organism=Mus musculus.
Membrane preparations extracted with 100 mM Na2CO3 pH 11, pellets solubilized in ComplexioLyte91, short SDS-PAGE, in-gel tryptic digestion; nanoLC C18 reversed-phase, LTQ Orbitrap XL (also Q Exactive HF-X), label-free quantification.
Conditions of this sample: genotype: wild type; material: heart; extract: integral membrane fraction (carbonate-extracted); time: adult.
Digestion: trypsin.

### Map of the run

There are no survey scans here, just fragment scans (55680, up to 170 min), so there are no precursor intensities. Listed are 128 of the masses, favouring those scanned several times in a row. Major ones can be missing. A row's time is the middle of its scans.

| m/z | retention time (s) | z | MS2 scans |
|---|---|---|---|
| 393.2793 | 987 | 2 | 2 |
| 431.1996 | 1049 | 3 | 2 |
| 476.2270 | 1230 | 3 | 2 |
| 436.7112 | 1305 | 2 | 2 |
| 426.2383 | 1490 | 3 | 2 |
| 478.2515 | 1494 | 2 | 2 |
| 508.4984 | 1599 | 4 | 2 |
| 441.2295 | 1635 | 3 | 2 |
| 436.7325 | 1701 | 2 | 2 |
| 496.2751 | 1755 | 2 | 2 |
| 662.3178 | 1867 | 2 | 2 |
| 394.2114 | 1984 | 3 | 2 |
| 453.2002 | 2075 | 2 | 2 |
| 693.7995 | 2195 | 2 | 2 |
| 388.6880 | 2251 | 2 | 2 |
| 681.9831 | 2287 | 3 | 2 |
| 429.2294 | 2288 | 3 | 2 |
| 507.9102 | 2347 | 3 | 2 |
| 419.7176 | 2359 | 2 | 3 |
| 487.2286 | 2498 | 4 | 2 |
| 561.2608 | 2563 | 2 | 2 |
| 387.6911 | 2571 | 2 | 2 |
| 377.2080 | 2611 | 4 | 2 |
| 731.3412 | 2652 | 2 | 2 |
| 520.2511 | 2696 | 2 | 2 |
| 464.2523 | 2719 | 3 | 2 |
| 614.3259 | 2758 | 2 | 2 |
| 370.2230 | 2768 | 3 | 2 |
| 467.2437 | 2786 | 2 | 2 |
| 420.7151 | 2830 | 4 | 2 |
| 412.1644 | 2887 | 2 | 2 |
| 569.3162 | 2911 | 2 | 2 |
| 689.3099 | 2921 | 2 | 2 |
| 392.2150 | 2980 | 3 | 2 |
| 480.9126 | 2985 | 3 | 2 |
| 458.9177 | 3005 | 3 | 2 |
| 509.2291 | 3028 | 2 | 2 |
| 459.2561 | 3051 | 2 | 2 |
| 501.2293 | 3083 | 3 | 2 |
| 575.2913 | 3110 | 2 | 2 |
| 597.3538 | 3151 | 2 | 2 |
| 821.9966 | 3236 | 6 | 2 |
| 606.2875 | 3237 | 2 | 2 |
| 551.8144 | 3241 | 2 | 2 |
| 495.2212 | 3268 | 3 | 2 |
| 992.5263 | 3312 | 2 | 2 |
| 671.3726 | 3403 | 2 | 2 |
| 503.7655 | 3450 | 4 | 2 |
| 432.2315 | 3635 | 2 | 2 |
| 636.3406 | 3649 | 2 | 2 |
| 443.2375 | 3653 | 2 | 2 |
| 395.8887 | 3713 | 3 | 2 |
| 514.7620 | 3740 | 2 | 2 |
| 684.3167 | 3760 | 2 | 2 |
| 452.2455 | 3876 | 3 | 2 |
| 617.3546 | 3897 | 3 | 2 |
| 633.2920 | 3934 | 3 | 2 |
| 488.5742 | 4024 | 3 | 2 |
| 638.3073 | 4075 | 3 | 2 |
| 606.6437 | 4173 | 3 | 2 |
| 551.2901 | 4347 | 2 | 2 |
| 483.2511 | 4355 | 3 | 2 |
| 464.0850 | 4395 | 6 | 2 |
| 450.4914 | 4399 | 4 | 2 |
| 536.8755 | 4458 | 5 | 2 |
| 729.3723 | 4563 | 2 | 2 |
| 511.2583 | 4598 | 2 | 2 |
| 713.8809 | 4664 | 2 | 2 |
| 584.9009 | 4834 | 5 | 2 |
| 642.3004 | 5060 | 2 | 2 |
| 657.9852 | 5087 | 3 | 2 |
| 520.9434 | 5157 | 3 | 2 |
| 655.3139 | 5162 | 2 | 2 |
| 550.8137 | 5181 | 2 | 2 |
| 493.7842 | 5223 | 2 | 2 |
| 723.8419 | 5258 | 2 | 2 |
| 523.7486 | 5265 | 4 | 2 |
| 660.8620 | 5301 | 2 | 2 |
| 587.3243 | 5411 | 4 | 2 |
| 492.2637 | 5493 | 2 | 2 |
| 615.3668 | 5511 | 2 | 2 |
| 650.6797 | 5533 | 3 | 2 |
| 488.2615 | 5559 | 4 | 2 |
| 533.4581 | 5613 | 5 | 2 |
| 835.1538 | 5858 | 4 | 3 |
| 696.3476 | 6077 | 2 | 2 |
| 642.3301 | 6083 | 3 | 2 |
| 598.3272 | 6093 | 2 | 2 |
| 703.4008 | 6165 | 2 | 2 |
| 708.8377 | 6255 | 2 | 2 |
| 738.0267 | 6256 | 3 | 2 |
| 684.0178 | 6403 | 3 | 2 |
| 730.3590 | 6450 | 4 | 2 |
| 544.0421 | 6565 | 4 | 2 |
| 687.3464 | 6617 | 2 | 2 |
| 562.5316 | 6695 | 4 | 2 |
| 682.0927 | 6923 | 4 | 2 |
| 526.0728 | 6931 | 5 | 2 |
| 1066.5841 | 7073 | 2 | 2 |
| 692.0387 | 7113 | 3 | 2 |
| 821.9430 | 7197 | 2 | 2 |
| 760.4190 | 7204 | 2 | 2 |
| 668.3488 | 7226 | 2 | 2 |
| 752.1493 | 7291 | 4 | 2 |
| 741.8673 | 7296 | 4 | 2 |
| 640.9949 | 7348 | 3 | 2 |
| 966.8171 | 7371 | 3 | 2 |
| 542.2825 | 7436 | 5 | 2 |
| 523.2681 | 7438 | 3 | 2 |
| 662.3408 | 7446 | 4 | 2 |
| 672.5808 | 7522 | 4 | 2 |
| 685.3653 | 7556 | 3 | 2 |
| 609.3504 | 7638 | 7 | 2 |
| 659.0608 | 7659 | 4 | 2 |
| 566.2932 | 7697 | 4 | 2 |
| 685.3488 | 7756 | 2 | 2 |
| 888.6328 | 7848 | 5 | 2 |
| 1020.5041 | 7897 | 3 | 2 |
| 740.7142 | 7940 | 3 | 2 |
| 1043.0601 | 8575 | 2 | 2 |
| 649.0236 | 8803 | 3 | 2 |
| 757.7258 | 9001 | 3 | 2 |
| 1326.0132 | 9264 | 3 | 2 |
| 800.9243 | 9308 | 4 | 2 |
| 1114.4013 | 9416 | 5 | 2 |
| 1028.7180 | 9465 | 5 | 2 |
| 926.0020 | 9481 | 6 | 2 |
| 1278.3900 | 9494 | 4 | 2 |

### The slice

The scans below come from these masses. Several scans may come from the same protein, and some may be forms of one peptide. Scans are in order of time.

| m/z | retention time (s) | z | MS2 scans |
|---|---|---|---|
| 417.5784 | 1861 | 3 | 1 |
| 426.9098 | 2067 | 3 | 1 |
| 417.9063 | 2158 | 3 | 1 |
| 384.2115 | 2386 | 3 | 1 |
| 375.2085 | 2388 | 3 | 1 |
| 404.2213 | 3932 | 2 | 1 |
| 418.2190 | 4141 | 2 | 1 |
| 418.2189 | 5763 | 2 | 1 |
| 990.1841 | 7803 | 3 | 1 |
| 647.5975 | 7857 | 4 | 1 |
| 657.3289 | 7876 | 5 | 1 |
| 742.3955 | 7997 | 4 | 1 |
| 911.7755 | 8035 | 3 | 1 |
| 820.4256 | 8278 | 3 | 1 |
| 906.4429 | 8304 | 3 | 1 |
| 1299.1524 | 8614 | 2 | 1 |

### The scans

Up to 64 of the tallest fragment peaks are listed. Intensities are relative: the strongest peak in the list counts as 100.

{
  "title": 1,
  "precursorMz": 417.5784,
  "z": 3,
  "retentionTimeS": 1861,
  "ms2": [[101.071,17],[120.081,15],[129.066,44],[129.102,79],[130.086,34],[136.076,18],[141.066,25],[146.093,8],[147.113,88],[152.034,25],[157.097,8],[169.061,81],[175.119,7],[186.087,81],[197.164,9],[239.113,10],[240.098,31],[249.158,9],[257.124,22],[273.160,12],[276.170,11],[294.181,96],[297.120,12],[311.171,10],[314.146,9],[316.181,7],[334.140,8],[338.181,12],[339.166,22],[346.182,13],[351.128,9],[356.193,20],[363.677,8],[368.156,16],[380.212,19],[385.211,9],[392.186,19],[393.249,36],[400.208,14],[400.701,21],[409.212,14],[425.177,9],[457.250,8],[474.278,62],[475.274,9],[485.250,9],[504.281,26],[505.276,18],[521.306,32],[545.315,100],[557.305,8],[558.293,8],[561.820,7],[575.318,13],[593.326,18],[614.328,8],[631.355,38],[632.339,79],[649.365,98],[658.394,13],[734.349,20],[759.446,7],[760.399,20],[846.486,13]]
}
Ranking:
#1 KIYSTLAGNRK (prob. 0.99)
From: Electrogenic aspartate/glutamate antiporter SLC25A13, mitochondrial (Slc25a13, Q9QXX4)
Assignments: y1-H2O+ = 129.10 | y1-NH3+ = 130.09 | immonium Y = 136.08 | y1+ = 147.11 | y5++ = 273.16 | int. LAGN = 356.19 | y4-NH3+ = 457.25 | y4+ = 474.28 | y9++ = 505.28 | y5+ = 545.32 | y10++ = 561.82 | b5-H2O+ = 575.32 | b5+ = 593.33 | y6+ = 658.39 | y7+ = 759.45 | y8+ = 846.49
Probably co-isolated: GQQQVFK, 2+, precursor 417.73. Ions: b2+ = 186.09 | y2+ = 294.18 | b3+ = 314.15 | y3+ = 393.25 | y4+ = 521.31 | y5+ = 649.37

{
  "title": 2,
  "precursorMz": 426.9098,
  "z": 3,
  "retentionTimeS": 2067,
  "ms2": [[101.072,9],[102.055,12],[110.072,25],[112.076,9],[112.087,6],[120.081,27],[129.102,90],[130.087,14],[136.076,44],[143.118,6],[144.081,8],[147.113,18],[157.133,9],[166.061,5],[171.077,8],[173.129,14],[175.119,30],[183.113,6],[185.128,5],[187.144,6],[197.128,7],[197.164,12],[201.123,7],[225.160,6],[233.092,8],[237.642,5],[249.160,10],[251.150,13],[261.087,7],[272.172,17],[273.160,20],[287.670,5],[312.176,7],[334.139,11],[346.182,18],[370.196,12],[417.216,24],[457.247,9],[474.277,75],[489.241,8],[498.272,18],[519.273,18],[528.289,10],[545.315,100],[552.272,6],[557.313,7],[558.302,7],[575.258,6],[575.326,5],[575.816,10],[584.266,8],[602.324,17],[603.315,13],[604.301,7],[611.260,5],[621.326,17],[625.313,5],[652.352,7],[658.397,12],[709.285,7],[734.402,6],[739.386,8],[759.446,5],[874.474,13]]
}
Against scan 1, the neutral mass is about 27.99 Da heavier. The peaks in common include scan 1's y1+, y4+, y5+, y5++, y6+ and y7+. Moved by the same mass, divided by the ion's charge: that scan's b5+ to 621.33, y8+ to 874.47, y9++ to 519.27, y10++ to 575.82.
Ranking:
#1 KIYS(fo)TLAGNRK (prob. 0.85)
From: Electrogenic aspartate/glutamate antiporter SLC25A13, mitochondrial (Slc25a13, Q9QXX4)
Assignments: immonium R-NH3 = 112.09 | y1-H2O+ = 129.10 | y1-NH3+ = 130.09 | immonium Y = 136.08 | y1+ = 147.11 | int. LA-CO = 157.13 | int. LA = 185.13 | b2-NH3+ = 225.16 | y4++ = 237.64 | y5++ = 273.16 | y4-NH3+ = 457.25 | y4+ = 474.28 | y9++ = 519.27 | y5-NH3+ = 528.29 | y5+ = 545.32 | b10-NH3++ = 558.30 | y10++ = 575.82 | b5-H2O+ = 603.32 | b5-NH3+ = 604.30 | b5+ = 621.33 | y6+ = 658.40 | b6+ = 734.40 | y7+ = 759.45 | y8+ = 874.47

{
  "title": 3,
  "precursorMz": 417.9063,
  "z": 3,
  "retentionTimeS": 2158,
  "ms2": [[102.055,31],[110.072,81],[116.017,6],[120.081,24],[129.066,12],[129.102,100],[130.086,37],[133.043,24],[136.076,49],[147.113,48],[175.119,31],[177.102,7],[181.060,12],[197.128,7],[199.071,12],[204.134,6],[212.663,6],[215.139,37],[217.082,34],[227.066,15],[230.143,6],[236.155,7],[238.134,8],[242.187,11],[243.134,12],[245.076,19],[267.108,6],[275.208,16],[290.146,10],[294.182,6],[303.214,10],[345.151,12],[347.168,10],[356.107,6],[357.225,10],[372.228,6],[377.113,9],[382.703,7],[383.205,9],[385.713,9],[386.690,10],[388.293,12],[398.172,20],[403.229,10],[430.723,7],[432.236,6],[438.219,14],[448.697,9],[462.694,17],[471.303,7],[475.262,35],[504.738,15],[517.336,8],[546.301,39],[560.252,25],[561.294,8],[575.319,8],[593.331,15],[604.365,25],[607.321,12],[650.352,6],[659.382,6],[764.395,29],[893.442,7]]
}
Relative to scan 1, this peptide measures about 0.98 Da heavier. Recurring here: that scan's b5+ and y1+. Shifted by that mass: that scan's y4+ to 475.26, y5+ to 546.30, y6+ to 659.38.
Ranking:
#1 KIYSTLAGN(deam)RK (prob. 0.98)
From: Electrogenic aspartate/glutamate antiporter SLC25A13, mitochondrial (Slc25a13, Q9QXX4)
Assignments: y1-H2O+ = 129.10 | y1-NH3+ = 130.09 | immonium Y = 136.08 | y1+ = 147.11 | y4++ = 238.13 | b2+ = 242.19 | y2+ = 303.21 | y4+ = 475.26 | y5+ = 546.30 | b5-H2O+ = 575.32 | b5+ = 593.33 | y6+ = 659.38

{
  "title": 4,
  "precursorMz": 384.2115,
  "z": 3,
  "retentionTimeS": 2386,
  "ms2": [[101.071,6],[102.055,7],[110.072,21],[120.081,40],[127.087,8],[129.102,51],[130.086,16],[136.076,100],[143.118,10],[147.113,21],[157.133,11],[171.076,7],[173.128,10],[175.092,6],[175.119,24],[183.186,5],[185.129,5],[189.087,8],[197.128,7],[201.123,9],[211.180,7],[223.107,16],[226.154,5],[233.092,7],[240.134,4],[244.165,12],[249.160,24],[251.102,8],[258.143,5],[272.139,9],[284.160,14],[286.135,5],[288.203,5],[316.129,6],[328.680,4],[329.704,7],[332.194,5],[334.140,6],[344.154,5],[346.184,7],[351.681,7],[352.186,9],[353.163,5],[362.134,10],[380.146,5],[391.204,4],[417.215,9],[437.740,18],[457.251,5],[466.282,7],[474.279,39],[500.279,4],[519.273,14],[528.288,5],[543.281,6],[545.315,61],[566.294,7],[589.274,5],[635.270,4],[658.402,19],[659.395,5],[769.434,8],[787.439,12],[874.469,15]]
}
Against scan 2, the neutral mass is about 128.09 Da lighter. The peaks in common include that scan's y1+, y4+, y5+, y6+, y8+ and y9++.
Ranking:
#1 IYST(fo)LAGNRK (prob. 0.80)
#2 IYS(fo)TLAGNRK (prob. 0.10)
From: Electrogenic aspartate/glutamate antiporter SLC25A13, mitochondrial (Slc25a13, Q9QXX4)
Assignments, assuming the first: y1-H2O+ = 129.10 | y1-NH3+ = 130.09 | immonium Y = 136.08 | y1+ = 147.11 | int. LA-CO = 157.13 | int. LA = 185.13 | int. YS-CO = 223.11 | int. YS-H2O = 233.09 | a2+ = 249.16 | int. YS = 251.10 | y6++ = 329.70 | int. YST(fo)-H2O = 362.13 | int. YST(fo) = 380.15 | y8++ = 437.74 | y4-NH3+ = 457.25 | y4+ = 474.28 | y9++ = 519.27 | y5-NH3+ = 528.29 | y5+ = 545.32 | y6+ = 658.40 | y7-H2O+ = 769.43 | y7+ = 787.44 | y8+ = 874.47

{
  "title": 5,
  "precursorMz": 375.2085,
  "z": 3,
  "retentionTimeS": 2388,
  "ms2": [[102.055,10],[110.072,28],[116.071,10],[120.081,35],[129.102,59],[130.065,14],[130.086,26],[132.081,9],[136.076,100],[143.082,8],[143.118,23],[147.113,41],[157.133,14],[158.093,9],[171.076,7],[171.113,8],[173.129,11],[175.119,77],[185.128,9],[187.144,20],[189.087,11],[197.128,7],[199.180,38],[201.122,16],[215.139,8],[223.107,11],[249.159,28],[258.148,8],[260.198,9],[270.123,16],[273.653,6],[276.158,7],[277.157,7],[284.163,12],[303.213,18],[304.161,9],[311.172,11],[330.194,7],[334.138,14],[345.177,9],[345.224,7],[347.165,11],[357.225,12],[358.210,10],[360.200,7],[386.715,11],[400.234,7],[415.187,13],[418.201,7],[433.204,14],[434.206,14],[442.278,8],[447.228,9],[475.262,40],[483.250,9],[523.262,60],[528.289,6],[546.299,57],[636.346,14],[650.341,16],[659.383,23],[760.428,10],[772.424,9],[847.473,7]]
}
Against scan 3, this peptide measures about 128.09 Da lighter. The peaks in common include that scan's y1+, y2+, y4+, y5+ and y6+.
Ranking:
#1 IYSTLAGN(deam)RK (prob. 0.98)
From: Electrogenic aspartate/glutamate antiporter SLC25A13, mitochondrial (Slc25a13, Q9QXX4)
Assignments: y1-H2O+ = 129.10 | y1-NH3+ = 130.09 | immonium Y = 136.08 | y1+ = 147.11 | a2+ = 249.16 | y5++ = 273.65 | b2+ = 277.16 | y2+ = 303.21 | y6++ = 330.19 | b4-H2O+ = 447.23 | y4+ = 475.26 | y5+ = 546.30 | y6+ = 659.38 | y7+ = 760.43

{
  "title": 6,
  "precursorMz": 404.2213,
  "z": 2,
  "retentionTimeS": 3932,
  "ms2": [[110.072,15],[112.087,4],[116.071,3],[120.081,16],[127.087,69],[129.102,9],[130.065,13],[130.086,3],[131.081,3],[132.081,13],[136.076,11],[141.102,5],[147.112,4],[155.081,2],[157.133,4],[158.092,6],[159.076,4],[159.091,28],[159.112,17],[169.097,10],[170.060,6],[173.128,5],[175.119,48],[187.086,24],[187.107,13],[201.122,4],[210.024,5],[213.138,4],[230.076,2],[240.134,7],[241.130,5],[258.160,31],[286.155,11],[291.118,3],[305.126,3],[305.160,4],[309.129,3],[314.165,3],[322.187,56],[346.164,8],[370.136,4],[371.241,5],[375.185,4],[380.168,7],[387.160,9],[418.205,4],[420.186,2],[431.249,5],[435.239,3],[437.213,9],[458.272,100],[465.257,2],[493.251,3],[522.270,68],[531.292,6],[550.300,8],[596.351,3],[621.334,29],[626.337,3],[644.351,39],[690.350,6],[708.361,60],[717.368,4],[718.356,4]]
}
Ranking:
#1 VSAIDFR (prob. 0.99)
From: Electrogenic aspartate/glutamate antiporter SLC25A13, mitochondrial (Slc25a13, Q9QXX4)
Assignments: immonium R-NH3 = 112.09 | immonium F = 120.08 | y1-NH3+ = 158.09 | a2+ = 159.11 | b2-H2O+ = 169.10 | y1+ = 175.12 | b2+ = 187.11 | b3-H2O+ = 240.13 | y2-NH3+ = 305.16 | y2+ = 322.19 | y3-NH3+ = 420.19 | y3+ = 437.21 | y4+ = 550.30 | y5+ = 621.33 | y6-H2O+ = 690.35 | y6+ = 708.36

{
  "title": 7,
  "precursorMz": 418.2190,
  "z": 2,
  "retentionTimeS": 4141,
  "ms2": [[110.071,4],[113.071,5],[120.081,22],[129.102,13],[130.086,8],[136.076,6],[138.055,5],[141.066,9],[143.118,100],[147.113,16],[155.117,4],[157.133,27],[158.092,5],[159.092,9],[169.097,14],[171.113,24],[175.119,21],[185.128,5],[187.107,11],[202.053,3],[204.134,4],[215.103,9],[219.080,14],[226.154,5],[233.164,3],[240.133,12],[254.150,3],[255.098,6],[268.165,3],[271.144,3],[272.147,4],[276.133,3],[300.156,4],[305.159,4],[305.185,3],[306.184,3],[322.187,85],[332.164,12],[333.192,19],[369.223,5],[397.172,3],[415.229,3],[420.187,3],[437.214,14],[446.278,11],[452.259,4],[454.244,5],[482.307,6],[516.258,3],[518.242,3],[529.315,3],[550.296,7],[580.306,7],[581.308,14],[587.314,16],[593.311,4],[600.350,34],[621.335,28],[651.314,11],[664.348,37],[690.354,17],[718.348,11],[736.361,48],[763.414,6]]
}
Against scan 6, the neutral mass is about 28.00 Da heavier. Shared peaks include scan 6's y1+, y2+, y3+, y4+ and y5+. Shifted by that mass: scan 6's b2+ to 215.10, y6+ to 736.36.
Ranking:
#1 VS(fo)AIDFR (prob. 0.90)
From: Electrogenic aspartate/glutamate antiporter SLC25A13, mitochondrial (Slc25a13, Q9QXX4)
Assignments: immonium F = 120.08 | y1-NH3+ = 158.09 | y1+ = 175.12 | a2+ = 187.11 | b2+ = 215.10 | int. S(fo)AI = 300.16 | y2-NH3+ = 305.16 | y2+ = 322.19 | y3-NH3+ = 420.19 | y3+ = 437.21 | y4+ = 550.30 | y5+ = 621.34 | y6-H2O+ = 718.35 | y6+ = 736.36

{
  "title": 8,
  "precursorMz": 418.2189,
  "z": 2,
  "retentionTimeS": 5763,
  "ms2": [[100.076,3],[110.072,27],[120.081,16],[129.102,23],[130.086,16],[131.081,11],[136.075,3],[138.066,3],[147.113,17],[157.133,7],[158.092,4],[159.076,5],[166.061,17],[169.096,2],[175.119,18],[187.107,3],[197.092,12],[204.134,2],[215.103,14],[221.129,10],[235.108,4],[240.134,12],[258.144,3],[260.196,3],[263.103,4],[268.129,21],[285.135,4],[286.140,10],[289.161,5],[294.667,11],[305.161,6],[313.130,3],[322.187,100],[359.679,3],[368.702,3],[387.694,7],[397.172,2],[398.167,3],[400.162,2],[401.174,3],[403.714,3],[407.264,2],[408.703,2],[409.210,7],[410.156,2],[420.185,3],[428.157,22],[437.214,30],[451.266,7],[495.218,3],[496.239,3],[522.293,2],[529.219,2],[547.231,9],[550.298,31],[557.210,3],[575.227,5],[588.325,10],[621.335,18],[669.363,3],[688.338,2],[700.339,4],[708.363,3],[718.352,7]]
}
The same precursor as scan 7, but 27 min later. A modification may sit on another residue here, which would move the fragments between the two sites. Shared peaks include scan 7's b2+, y1+, y2+, y3+, y4+ and y5+.
Ranking:
#1 (fo)-VSAIDFR (prob. 0.50)
#2 VS(fo)AIDFR (prob. 0.35)
From: Electrogenic aspartate/glutamate antiporter SLC25A13, mitochondrial (Slc25a13, Q9QXX4)
Assignments, assuming the first: a1+ = 100.08 | immonium F = 120.08 | int. SA-CO = 131.08 | y1-NH3+ = 158.09 | int. SA = 159.08 | y1+ = 175.12 | a2+ = 187.11 | b2-H2O+ = 197.09 | b2+ = 215.10 | int. DF-CO = 235.11 | a3+ = 258.14 | int. DF = 263.10 | b3-H2O+ = 268.13 | b3+ = 286.14 | y2-NH3+ = 305.16 | y2+ = 322.19 | prec-H2O++ = 409.21 | y3-NH3+ = 420.19 | y3+ = 437.21 | b5-H2O+ = 496.24 | y4+ = 550.30 | y5+ = 621.34 | y6+ = 708.36

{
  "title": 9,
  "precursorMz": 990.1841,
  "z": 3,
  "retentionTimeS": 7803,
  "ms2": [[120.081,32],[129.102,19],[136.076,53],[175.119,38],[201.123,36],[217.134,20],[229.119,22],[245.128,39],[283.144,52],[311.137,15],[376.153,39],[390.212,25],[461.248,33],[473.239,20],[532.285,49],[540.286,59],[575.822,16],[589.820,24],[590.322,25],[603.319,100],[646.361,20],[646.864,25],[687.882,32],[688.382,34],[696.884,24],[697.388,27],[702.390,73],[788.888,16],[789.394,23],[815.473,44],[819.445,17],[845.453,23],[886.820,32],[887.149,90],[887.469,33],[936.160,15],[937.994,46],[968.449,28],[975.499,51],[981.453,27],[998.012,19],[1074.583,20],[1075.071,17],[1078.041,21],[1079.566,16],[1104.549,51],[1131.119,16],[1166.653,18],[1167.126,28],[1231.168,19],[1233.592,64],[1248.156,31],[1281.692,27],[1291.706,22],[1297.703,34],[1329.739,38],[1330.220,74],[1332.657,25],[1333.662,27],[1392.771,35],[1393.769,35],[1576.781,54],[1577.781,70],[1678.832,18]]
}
Ranking:
#1 DIM(ox)VTIRPHVLTPFVEEC(cam)LVAAAGGTR (prob. 0.99)
From: Electrogenic aspartate/glutamate antiporter SLC25A13, mitochondrial (Slc25a13, Q9QXX4)
Assignments: immonium F = 120.08 | y1+ = 175.12 | a2+ = 201.12 | int. PF-CO = 217.13 | b2+ = 229.12 | int. PF = 245.13 | b3+ = 376.15 | y4+ = 390.21 | y5+ = 461.25 | int. PFVE = 473.24 | y6+ = 532.29 | b9++ = 540.29 | b10++ = 589.82 | b10++ 13C = 590.32 | y7+ = 603.32 | b11++ = 646.36 | b11++ 13C = 646.86 | b12-H2O++ = 687.88 | b12-NH3++ = 688.38 | b12++ = 696.88 | b12++ 13C = 697.39 | y8+ = 702.39 | y15++ = 788.89 | y15++ 13C = 789.39 | y9+ = 815.47 | b7+ = 845.45 | y10+ = 975.50 | b9+ = 1079.57 | y11+ = 1104.55 | y12+ = 1233.59 | b11+ = 1291.71 | y13+ = 1332.66 | y13+ 13C = 1333.66 | b12+ = 1392.77 | b12+ 13C = 1393.77 | y15+ = 1576.78 | y15+ 13C = 1577.78

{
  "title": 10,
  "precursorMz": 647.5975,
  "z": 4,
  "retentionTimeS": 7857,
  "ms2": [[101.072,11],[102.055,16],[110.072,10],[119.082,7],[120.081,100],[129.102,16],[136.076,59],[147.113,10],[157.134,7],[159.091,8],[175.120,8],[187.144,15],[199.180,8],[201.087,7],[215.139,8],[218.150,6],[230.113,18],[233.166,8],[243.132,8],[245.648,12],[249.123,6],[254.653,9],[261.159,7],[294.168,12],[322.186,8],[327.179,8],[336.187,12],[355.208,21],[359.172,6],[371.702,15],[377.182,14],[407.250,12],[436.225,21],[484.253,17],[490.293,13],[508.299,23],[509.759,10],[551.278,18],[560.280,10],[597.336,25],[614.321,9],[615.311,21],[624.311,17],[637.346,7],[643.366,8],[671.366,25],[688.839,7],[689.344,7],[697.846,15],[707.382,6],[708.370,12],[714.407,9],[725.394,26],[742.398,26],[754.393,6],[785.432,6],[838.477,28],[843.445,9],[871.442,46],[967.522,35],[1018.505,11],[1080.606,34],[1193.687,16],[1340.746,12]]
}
Ranking:
#1 RHLTYAEFTQFLLEIQLEHAK (prob. 0.99)
From: Electrogenic aspartate/glutamate antiporter SLC25A13, mitochondrial (Slc25a13, Q9QXX4)
Assignments: immonium Q = 101.07 | immonium E = 102.06 | immonium H = 110.07 | immonium F = 120.08 | y1-H2O+ = 129.10 | immonium Y = 136.08 | y1+ = 147.11 | int. LT-CO = 187.14 | int. AE = 201.09 | int. LT = 215.14 | y2+ = 218.15 | int. TQ = 230.11 | int. FL-CO = 233.17 | int. LE = 243.13 | b4-H2O++ = 245.65 | int. FT = 249.12 | b4++ = 254.65 | int. FL = 261.16 | b2+ = 294.17 | b5-H2O++ = 327.18 | b5++ = 336.19 | y3+ = 355.21 | int. FTQ-H2O = 359.17 | b6++ = 371.70 | int. FTQ = 377.18 | b3+ = 407.25 | b7++ = 436.23 | y4+ = 484.25 | b4-H2O+ = 490.29 | b4+ = 508.30 | b8++ = 509.76 | b9-H2O++ = 551.28 | b9++ = 560.28 | y5+ = 597.34 | b10-H2O++ = 615.31 | b10++ = 624.31 | a5+ = 643.37 | b5+ = 671.37 | b11-H2O++ = 688.84 | b11-H2O++ 13C = 689.34 | b11++ = 697.85 | y6-H2O+ = 707.38 | y6-NH3+ = 708.37 | a6+ = 714.41 | y6+ = 725.39 | b6+ = 742.40 | b12++ = 754.39 | y13++ = 785.43 | y7+ = 838.48 | a7+ = 843.45 | b7+ = 871.44 | y8+ = 967.52 | b8+ = 1018.51 | y9+ = 1080.61 | y10+ = 1193.69 | y11+ = 1340.75

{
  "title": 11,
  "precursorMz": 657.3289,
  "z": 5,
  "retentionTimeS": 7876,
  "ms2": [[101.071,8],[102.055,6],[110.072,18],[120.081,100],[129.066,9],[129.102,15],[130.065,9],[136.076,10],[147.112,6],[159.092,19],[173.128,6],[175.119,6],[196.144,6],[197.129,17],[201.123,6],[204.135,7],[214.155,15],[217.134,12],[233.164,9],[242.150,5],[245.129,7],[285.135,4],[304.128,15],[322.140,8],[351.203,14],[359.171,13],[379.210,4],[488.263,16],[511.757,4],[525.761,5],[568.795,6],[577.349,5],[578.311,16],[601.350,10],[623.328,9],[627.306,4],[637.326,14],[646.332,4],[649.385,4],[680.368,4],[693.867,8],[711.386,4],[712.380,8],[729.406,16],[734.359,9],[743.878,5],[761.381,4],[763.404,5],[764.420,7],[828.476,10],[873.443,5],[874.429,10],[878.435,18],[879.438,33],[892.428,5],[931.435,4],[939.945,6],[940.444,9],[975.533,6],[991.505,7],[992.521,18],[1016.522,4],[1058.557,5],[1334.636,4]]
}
Ranking:
#1 QIFGQTTIHQHIPFNWDS(fo)EFVQLHFGK (prob. 0.35)
From: Electrogenic aspartate/glutamate antiporter SLC25A13, mitochondrial (Slc25a13, Q9QXX4), if the peptide is right
Assignments: a1+ = 101.07 | immonium E = 102.06 | immonium H = 110.07 | immonium F = 120.08 | y1-H2O+ = 129.10 | y1+ = 147.11 | immonium W = 159.09 | y5+++ = 201.12 | y2+ = 204.14 | a2+ = 214.16 | int. PF-CO = 217.13 | b2+ = 242.15 | int. PF = 245.13 | int. HF = 285.14 | y3+ = 351.20 | int. PFN = 359.17 | int. IHQ = 379.21 | y4+ = 488.26 | b10-H2O++ = 568.80 | y5+ = 601.35 | b11-H2O++ = 637.33 | b11++ = 646.33 | b12-H2O++ = 693.87 | y6-NH3+ = 712.38 | y6+ = 729.41 | y7+ = 828.48 | b15-NH3++ = 873.44 | y15-NH3++ = 931.44 | y15++ = 939.95 | y15++ 13C = 940.44 | y8+ = 975.53 | y11+ = 1334.64

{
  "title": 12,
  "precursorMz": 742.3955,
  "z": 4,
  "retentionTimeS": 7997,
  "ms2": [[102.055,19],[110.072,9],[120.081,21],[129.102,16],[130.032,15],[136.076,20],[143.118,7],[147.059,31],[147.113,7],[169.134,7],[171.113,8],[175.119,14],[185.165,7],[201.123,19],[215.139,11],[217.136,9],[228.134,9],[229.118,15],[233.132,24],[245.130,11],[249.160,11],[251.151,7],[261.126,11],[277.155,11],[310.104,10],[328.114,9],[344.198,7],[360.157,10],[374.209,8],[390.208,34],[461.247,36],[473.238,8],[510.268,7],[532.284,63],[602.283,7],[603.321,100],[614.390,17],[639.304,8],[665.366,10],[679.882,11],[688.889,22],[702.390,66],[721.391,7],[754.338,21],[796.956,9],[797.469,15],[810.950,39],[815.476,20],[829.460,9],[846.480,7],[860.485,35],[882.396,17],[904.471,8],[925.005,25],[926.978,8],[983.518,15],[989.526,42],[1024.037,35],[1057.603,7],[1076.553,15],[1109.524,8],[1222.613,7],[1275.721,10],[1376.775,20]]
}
Against scan 9, the neutral mass is about 1.98 Da lighter. Shared peaks include that scan's b2+, y1+, y4+, y5+, y6+, y7+, y8+ and y9+.
Ranking:
#1 DIMVTIRPHVLTPFVEEC(pam)LVAAAGGTR (prob. 0.90)
From: Electrogenic aspartate/glutamate antiporter SLC25A13, mitochondrial (Slc25a13, Q9QXX4)
Assignments: immonium E = 102.06 | immonium H = 110.07 | immonium F = 120.08 | int. VA-CO = 143.12 | int. VA = 171.11 | y1+ = 175.12 | a2+ = 201.12 | int. TI = 215.14 | int. IM-CO = 217.14 | b2+ = 229.12 | int. IM = 245.13 | int. IMV = 344.20 | b3+ = 360.16 | y4+ = 390.21 | y5+ = 461.25 | int. PFVE = 473.24 | y6+ = 532.28 | int. PFVEE = 602.28 | y7+ = 603.32 | b12-H2O++ = 679.88 | b12++ = 688.89 | y8+ = 702.39 | y9-H2O+ = 797.47 | b14++ = 810.95 | y9+ = 815.48 | b7+ = 829.46 | b15++ = 860.49 | b16++ = 925.01 | y10+ = 989.53 | b18++ = 1076.55 | b11+ = 1275.72 | b12+ = 1376.78

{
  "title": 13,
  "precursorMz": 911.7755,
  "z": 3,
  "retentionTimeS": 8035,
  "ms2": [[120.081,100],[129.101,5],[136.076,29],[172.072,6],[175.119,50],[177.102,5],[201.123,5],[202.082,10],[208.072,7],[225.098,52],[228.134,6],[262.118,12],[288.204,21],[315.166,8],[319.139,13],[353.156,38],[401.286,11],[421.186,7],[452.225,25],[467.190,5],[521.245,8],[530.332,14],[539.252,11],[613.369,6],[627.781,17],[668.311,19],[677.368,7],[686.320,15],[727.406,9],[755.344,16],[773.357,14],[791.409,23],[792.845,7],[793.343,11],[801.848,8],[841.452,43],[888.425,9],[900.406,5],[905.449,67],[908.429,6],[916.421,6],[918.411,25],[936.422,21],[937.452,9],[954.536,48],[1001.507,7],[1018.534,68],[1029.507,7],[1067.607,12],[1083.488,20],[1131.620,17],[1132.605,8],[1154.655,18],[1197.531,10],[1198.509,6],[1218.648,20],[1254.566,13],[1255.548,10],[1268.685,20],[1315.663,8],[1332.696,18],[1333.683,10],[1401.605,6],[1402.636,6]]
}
Ranking:
#1 SHQVSFSYFNGFNSLLNNM(ox)ELIR (prob. 0.99)
From: Electrogenic aspartate/glutamate antiporter SLC25A13, mitochondrial (Slc25a13, Q9QXX4)
Assignments: immonium F = 120.08 | immonium Y = 136.08 | int. NG = 172.07 | y1+ = 175.12 | int. SL = 201.12 | int. NS = 202.08 | b2+ = 225.10 | int. QV = 228.13 | int. FN = 262.12 | y2+ = 288.20 | int. QVS = 315.17 | int. FNG = 319.14 | b3+ = 353.16 | y3+ = 401.29 | b4+ = 452.23 | b5-H2O+ = 521.25 | y4+ = 530.33 | b5+ = 539.25 | y5-CH4SO+ = 613.37 | b11++ = 627.78 | b6-H2O+ = 668.31 | y5+ = 677.37 | b6+ = 686.32 | y6-CH4SO+ = 727.41 | b7-H2O+ = 755.34 | b7+ = 773.36 | y6+ = 791.41 | b14-H2O++ = 792.85 | b14-NH3++ = 793.34 | b14++ = 801.85 | y7-CH4SO+ = 841.45 | y7-NH3+ = 888.43 | y7+ = 905.45 | a8+ = 908.43 | b8-H2O+ = 918.41 | b8+ = 936.42 | y8-CH4SO+ = 954.54 | y8-NH3+ = 1001.51 | y8+ = 1018.53 | b9+ = 1083.49 | y9+ = 1131.62 | y10-CH4SO+ = 1154.66 | b10+ = 1197.53 | y10+ = 1218.65 | b11+ = 1254.57 | y11-NH3+ = 1315.66 | y11+ = 1332.70

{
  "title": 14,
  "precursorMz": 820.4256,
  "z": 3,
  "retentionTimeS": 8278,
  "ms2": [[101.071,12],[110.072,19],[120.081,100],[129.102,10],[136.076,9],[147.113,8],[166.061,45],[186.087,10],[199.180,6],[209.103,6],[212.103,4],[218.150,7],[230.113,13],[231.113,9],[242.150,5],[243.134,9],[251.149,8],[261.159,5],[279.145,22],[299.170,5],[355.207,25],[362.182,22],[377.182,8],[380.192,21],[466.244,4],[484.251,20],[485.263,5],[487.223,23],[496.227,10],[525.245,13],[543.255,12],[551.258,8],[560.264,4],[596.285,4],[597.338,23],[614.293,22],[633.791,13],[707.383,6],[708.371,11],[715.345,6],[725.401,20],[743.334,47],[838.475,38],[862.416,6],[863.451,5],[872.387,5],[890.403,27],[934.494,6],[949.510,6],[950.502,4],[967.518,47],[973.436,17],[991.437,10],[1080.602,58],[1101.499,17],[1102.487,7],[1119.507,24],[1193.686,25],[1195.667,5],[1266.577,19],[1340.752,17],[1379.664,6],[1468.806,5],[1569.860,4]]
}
Compared with scan 10, this peptide measures about 128.11 Da lighter. Shared peaks include that scan's y3+, y4+, y5+, y7+, y8+, y9+, y10+ and y11+. Moved by the same mass: that scan's b2+ to 166.06 (b1+ here), b3+ to 279.15 (b2+ here), b4+ to 380.19 (b3+ here), b5+ to 543.26 (b4+ here), b6+ to 614.29 (b5+ here).
Ranking:
#1 (fo)-HLTYAEFTQFLLEIQLEHAK (prob. 0.85)
From: Electrogenic aspartate/glutamate antiporter SLC25A13, mitochondrial (Slc25a13, Q9QXX4)
Assignments: immonium Q = 101.07 | immonium H = 110.07 | immonium F = 120.08 | y1-H2O+ = 129.10 | immonium Y = 136.08 | y1+ = 147.11 | b1+ = 166.06 | int. HA = 209.10 | int. TQ-H2O = 212.10 | y2+ = 218.15 | int. TQ = 230.11 | int. IQ = 242.15 | int. LE = 243.13 | a2+ = 251.15 | int. FL = 261.16 | b2+ = 279.15 | y5++ = 299.17 | y3+ = 355.21 | b3-H2O+ = 362.18 | int. FTQ = 377.18 | b3+ = 380.19 | y4-H2O+ = 466.24 | y4+ = 484.25 | b8-H2O++ = 487.22 | b8++ = 496.23 | b4-H2O+ = 525.25 | b4+ = 543.26 | b9-H2O++ = 551.26 | b9++ = 560.26 | b5-H2O+ = 596.29 | y5+ = 597.34 | b5+ = 614.29 | b10++ = 633.79 | y6-H2O+ = 707.38 | y6-NH3+ = 708.37 | a6+ = 715.35 | b6+ = 743.33 | y7+ = 838.48 | b7-H2O+ = 872.39 | b7+ = 890.40 | y8-H2O+ = 949.51 | y8-NH3+ = 950.50 | y8+ = 967.52 | b8-H2O+ = 973.44 | y9+ = 1080.60 | b9-H2O+ = 1101.50 | b9-NH3+ = 1102.49 | b9+ = 1119.51 | y10+ = 1193.69 | b10+ = 1266.58 | y11+ = 1340.75 | b11+ = 1379.66 | y12+ = 1468.81 | y13+ = 1569.86

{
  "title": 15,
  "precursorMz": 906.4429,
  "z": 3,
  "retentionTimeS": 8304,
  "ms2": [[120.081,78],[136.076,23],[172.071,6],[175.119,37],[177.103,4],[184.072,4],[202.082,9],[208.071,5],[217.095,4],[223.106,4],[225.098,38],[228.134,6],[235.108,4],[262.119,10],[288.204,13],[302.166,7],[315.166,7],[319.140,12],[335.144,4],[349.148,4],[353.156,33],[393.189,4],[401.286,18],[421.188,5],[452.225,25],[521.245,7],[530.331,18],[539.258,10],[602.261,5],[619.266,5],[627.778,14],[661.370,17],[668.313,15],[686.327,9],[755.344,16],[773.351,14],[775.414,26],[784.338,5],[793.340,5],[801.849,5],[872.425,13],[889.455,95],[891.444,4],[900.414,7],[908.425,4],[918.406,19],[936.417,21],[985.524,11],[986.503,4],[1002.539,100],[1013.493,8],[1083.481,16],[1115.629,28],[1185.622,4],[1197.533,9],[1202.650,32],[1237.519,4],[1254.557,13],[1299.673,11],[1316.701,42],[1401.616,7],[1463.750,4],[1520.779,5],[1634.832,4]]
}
Compared with scan 13, this peptide measures about 16.00 Da lighter. The peaks in common include that scan's b10+, b11+, b11++, b14++, y1+, y2+, y3+ and y4+. Shifted by that mass: that scan's y5+ to 661.37, y6+ to 775.41, y7+ to 889.46, y8+ to 1002.54, y9+ to 1115.63.
Ranking:
#1 SHQVSFSYFNGFNSLLNNMELIR (prob. 0.99)
From: Electrogenic aspartate/glutamate antiporter SLC25A13, mitochondrial (Slc25a13, Q9QXX4)
Assignments: immonium F = 120.08 | immonium Y = 136.08 | int. NG = 172.07 | y1+ = 175.12 | int. NS-H2O = 184.07 | int. NS = 202.08 | int. SF-H2O = 217.10 | b2+ = 225.10 | int. QV = 228.13 | int. SF = 235.11 | int. FN = 262.12 | y2+ = 288.20 | int. QVS = 315.17 | int. FNG = 319.14 | b3-H2O+ = 335.14 | int. FNS = 349.15 | b3+ = 353.16 | y3+ = 401.29 | b4+ = 452.23 | b5-H2O+ = 521.25 | y4+ = 530.33 | b5+ = 539.26 | b11-NH3++ = 619.27 | b11++ = 627.78 | y5+ = 661.37 | b6-H2O+ = 668.31 | b6+ = 686.33 | b7-H2O+ = 755.34 | b7+ = 773.35 | y6+ = 775.41 | b14-NH3++ = 793.34 | b14++ = 801.85 | y7-NH3+ = 872.43 | y7+ = 889.46 | y15++ = 891.44 | a8+ = 908.43 | b8-H2O+ = 918.41 | b8+ = 936.42 | y8-NH3+ = 985.52 | y8+ = 1002.54 | b9+ = 1083.48 | y9+ = 1115.63 | y10-NH3+ = 1185.62 | b10+ = 1197.53 | y10+ = 1202.65 | b11-NH3+ = 1237.52 | b11+ = 1254.56 | y11-NH3+ = 1299.67 | y11+ = 1316.70 | b12+ = 1401.62 | y12+ = 1463.75 | y13+ = 1520.78 | y14+ = 1634.83

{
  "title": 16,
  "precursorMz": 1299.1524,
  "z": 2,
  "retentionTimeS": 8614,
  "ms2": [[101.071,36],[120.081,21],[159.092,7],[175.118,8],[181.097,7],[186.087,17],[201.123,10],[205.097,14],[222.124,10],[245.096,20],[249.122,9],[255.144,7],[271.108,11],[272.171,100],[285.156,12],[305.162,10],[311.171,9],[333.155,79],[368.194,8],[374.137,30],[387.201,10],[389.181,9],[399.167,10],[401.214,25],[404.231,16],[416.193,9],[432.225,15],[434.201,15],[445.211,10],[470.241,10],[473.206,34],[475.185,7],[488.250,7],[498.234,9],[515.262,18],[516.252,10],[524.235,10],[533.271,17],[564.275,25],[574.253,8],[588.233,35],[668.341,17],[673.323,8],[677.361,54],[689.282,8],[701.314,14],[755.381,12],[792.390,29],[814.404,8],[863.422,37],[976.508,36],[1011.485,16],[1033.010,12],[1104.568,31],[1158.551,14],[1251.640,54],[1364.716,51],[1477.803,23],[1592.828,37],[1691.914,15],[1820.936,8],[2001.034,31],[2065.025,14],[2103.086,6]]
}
Ranking:
#1 FGQVTPM(ox)EVDILFQLADLYEPR (prob. 0.99)
From: Electrogenic aspartate/glutamate antiporter SLC25A13, mitochondrial (Slc25a13, Q9QXX4)
Assignments: immonium Q = 101.07 | immonium F = 120.08 | y1+ = 175.12 | int. GQ = 186.09 | int. VT = 201.12 | b2+ = 205.10 | int. PM(ox) = 245.10 | y2-NH3+ = 255.14 | y2+ = 272.17 | int. GQV = 285.16 | a3+ = 305.16 | b3+ = 333.16 | int. PM(ox)E = 374.14 | y3+ = 401.21 | a4+ = 404.23 | b4+ = 432.23 | int. VTPM(ox) = 445.21 | int. PM(ox)EV = 473.21 | int. TPM(ox)E = 475.19 | b5-H2O+ = 515.26 | b5+ = 533.27 | y4+ = 564.28 | int. PM(ox)EVD = 588.23 | y5+ = 677.36 | int. PM(ox)EVDI = 701.31 | y6+ = 792.39 | y7+ = 863.42 | y8+ = 976.51 | y17++ = 1033.01 | y9+ = 1104.57 | y10+ = 1251.64 | y11+ = 1364.72 | y12+ = 1477.80 | y13+ = 1592.83 | y14+ = 1691.91 | y15+ = 1820.94 | y17-CH4SO+ = 2001.03 | y17+ = 2065.03

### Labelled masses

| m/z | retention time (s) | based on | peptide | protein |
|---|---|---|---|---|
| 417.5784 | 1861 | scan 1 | KIYSTLAGNRK | Slc25a13 |
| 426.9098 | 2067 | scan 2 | KIYS(fo)TLAGNRK | Slc25a13 |
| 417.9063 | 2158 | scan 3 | KIYSTLAGN(deam)RK | Slc25a13 |
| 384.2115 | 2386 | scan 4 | IYST(fo)LAGNRK (site uncertain) | Slc25a13 |
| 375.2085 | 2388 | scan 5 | IYSTLAGN(deam)RK | Slc25a13 |
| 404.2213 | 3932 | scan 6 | VSAIDFR | Slc25a13 |
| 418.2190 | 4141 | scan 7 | VS(fo)AIDFR | Slc25a13 |
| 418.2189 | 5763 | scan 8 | (fo)-VSAIDFR (site uncertain) | Slc25a13 |
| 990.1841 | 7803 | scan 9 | DIM(ox)VTIRPHVLTPFVEEC(cam)LVAAAGGTR | Slc25a13 |
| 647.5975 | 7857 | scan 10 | RHLTYAEFTQFLLEIQLEHAK | Slc25a13 |
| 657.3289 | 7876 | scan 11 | QIFGQTTIHQHIPFNWDS(fo)EFVQLHFGK (only a guess) | Slc25a13, if the peptide is right |
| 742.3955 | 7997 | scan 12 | DIMVTIRPHVLTPFVEEC(pam)LVAAAGGTR | Slc25a13 |
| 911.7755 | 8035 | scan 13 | SHQVSFSYFNGFNSLLNNM(ox)ELIR | Slc25a13 |
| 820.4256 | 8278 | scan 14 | (fo)-HLTYAEFTQFLLEIQLEHAK | Slc25a13 |
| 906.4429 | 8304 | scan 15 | SHQVSFSYFNGFNSLLNNMELIR | Slc25a13 |
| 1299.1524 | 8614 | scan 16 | FGQVTPM(ox)EVDILFQLADLYEPR | Slc25a13 |

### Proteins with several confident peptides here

- Scans 1, 2, 3, 4, 5, 6, 7, 8, 9, 10, 12, 13, 14, 15 and 16: 8 peptides of Electrogenic aspartate/glutamate antiporter SLC25A13, mitochondrial (Slc25a13, Q9QXX4). These scans cover residues 144-164, 178-245 and 261-282 of its 676 residues. Scan 11 may belong here too.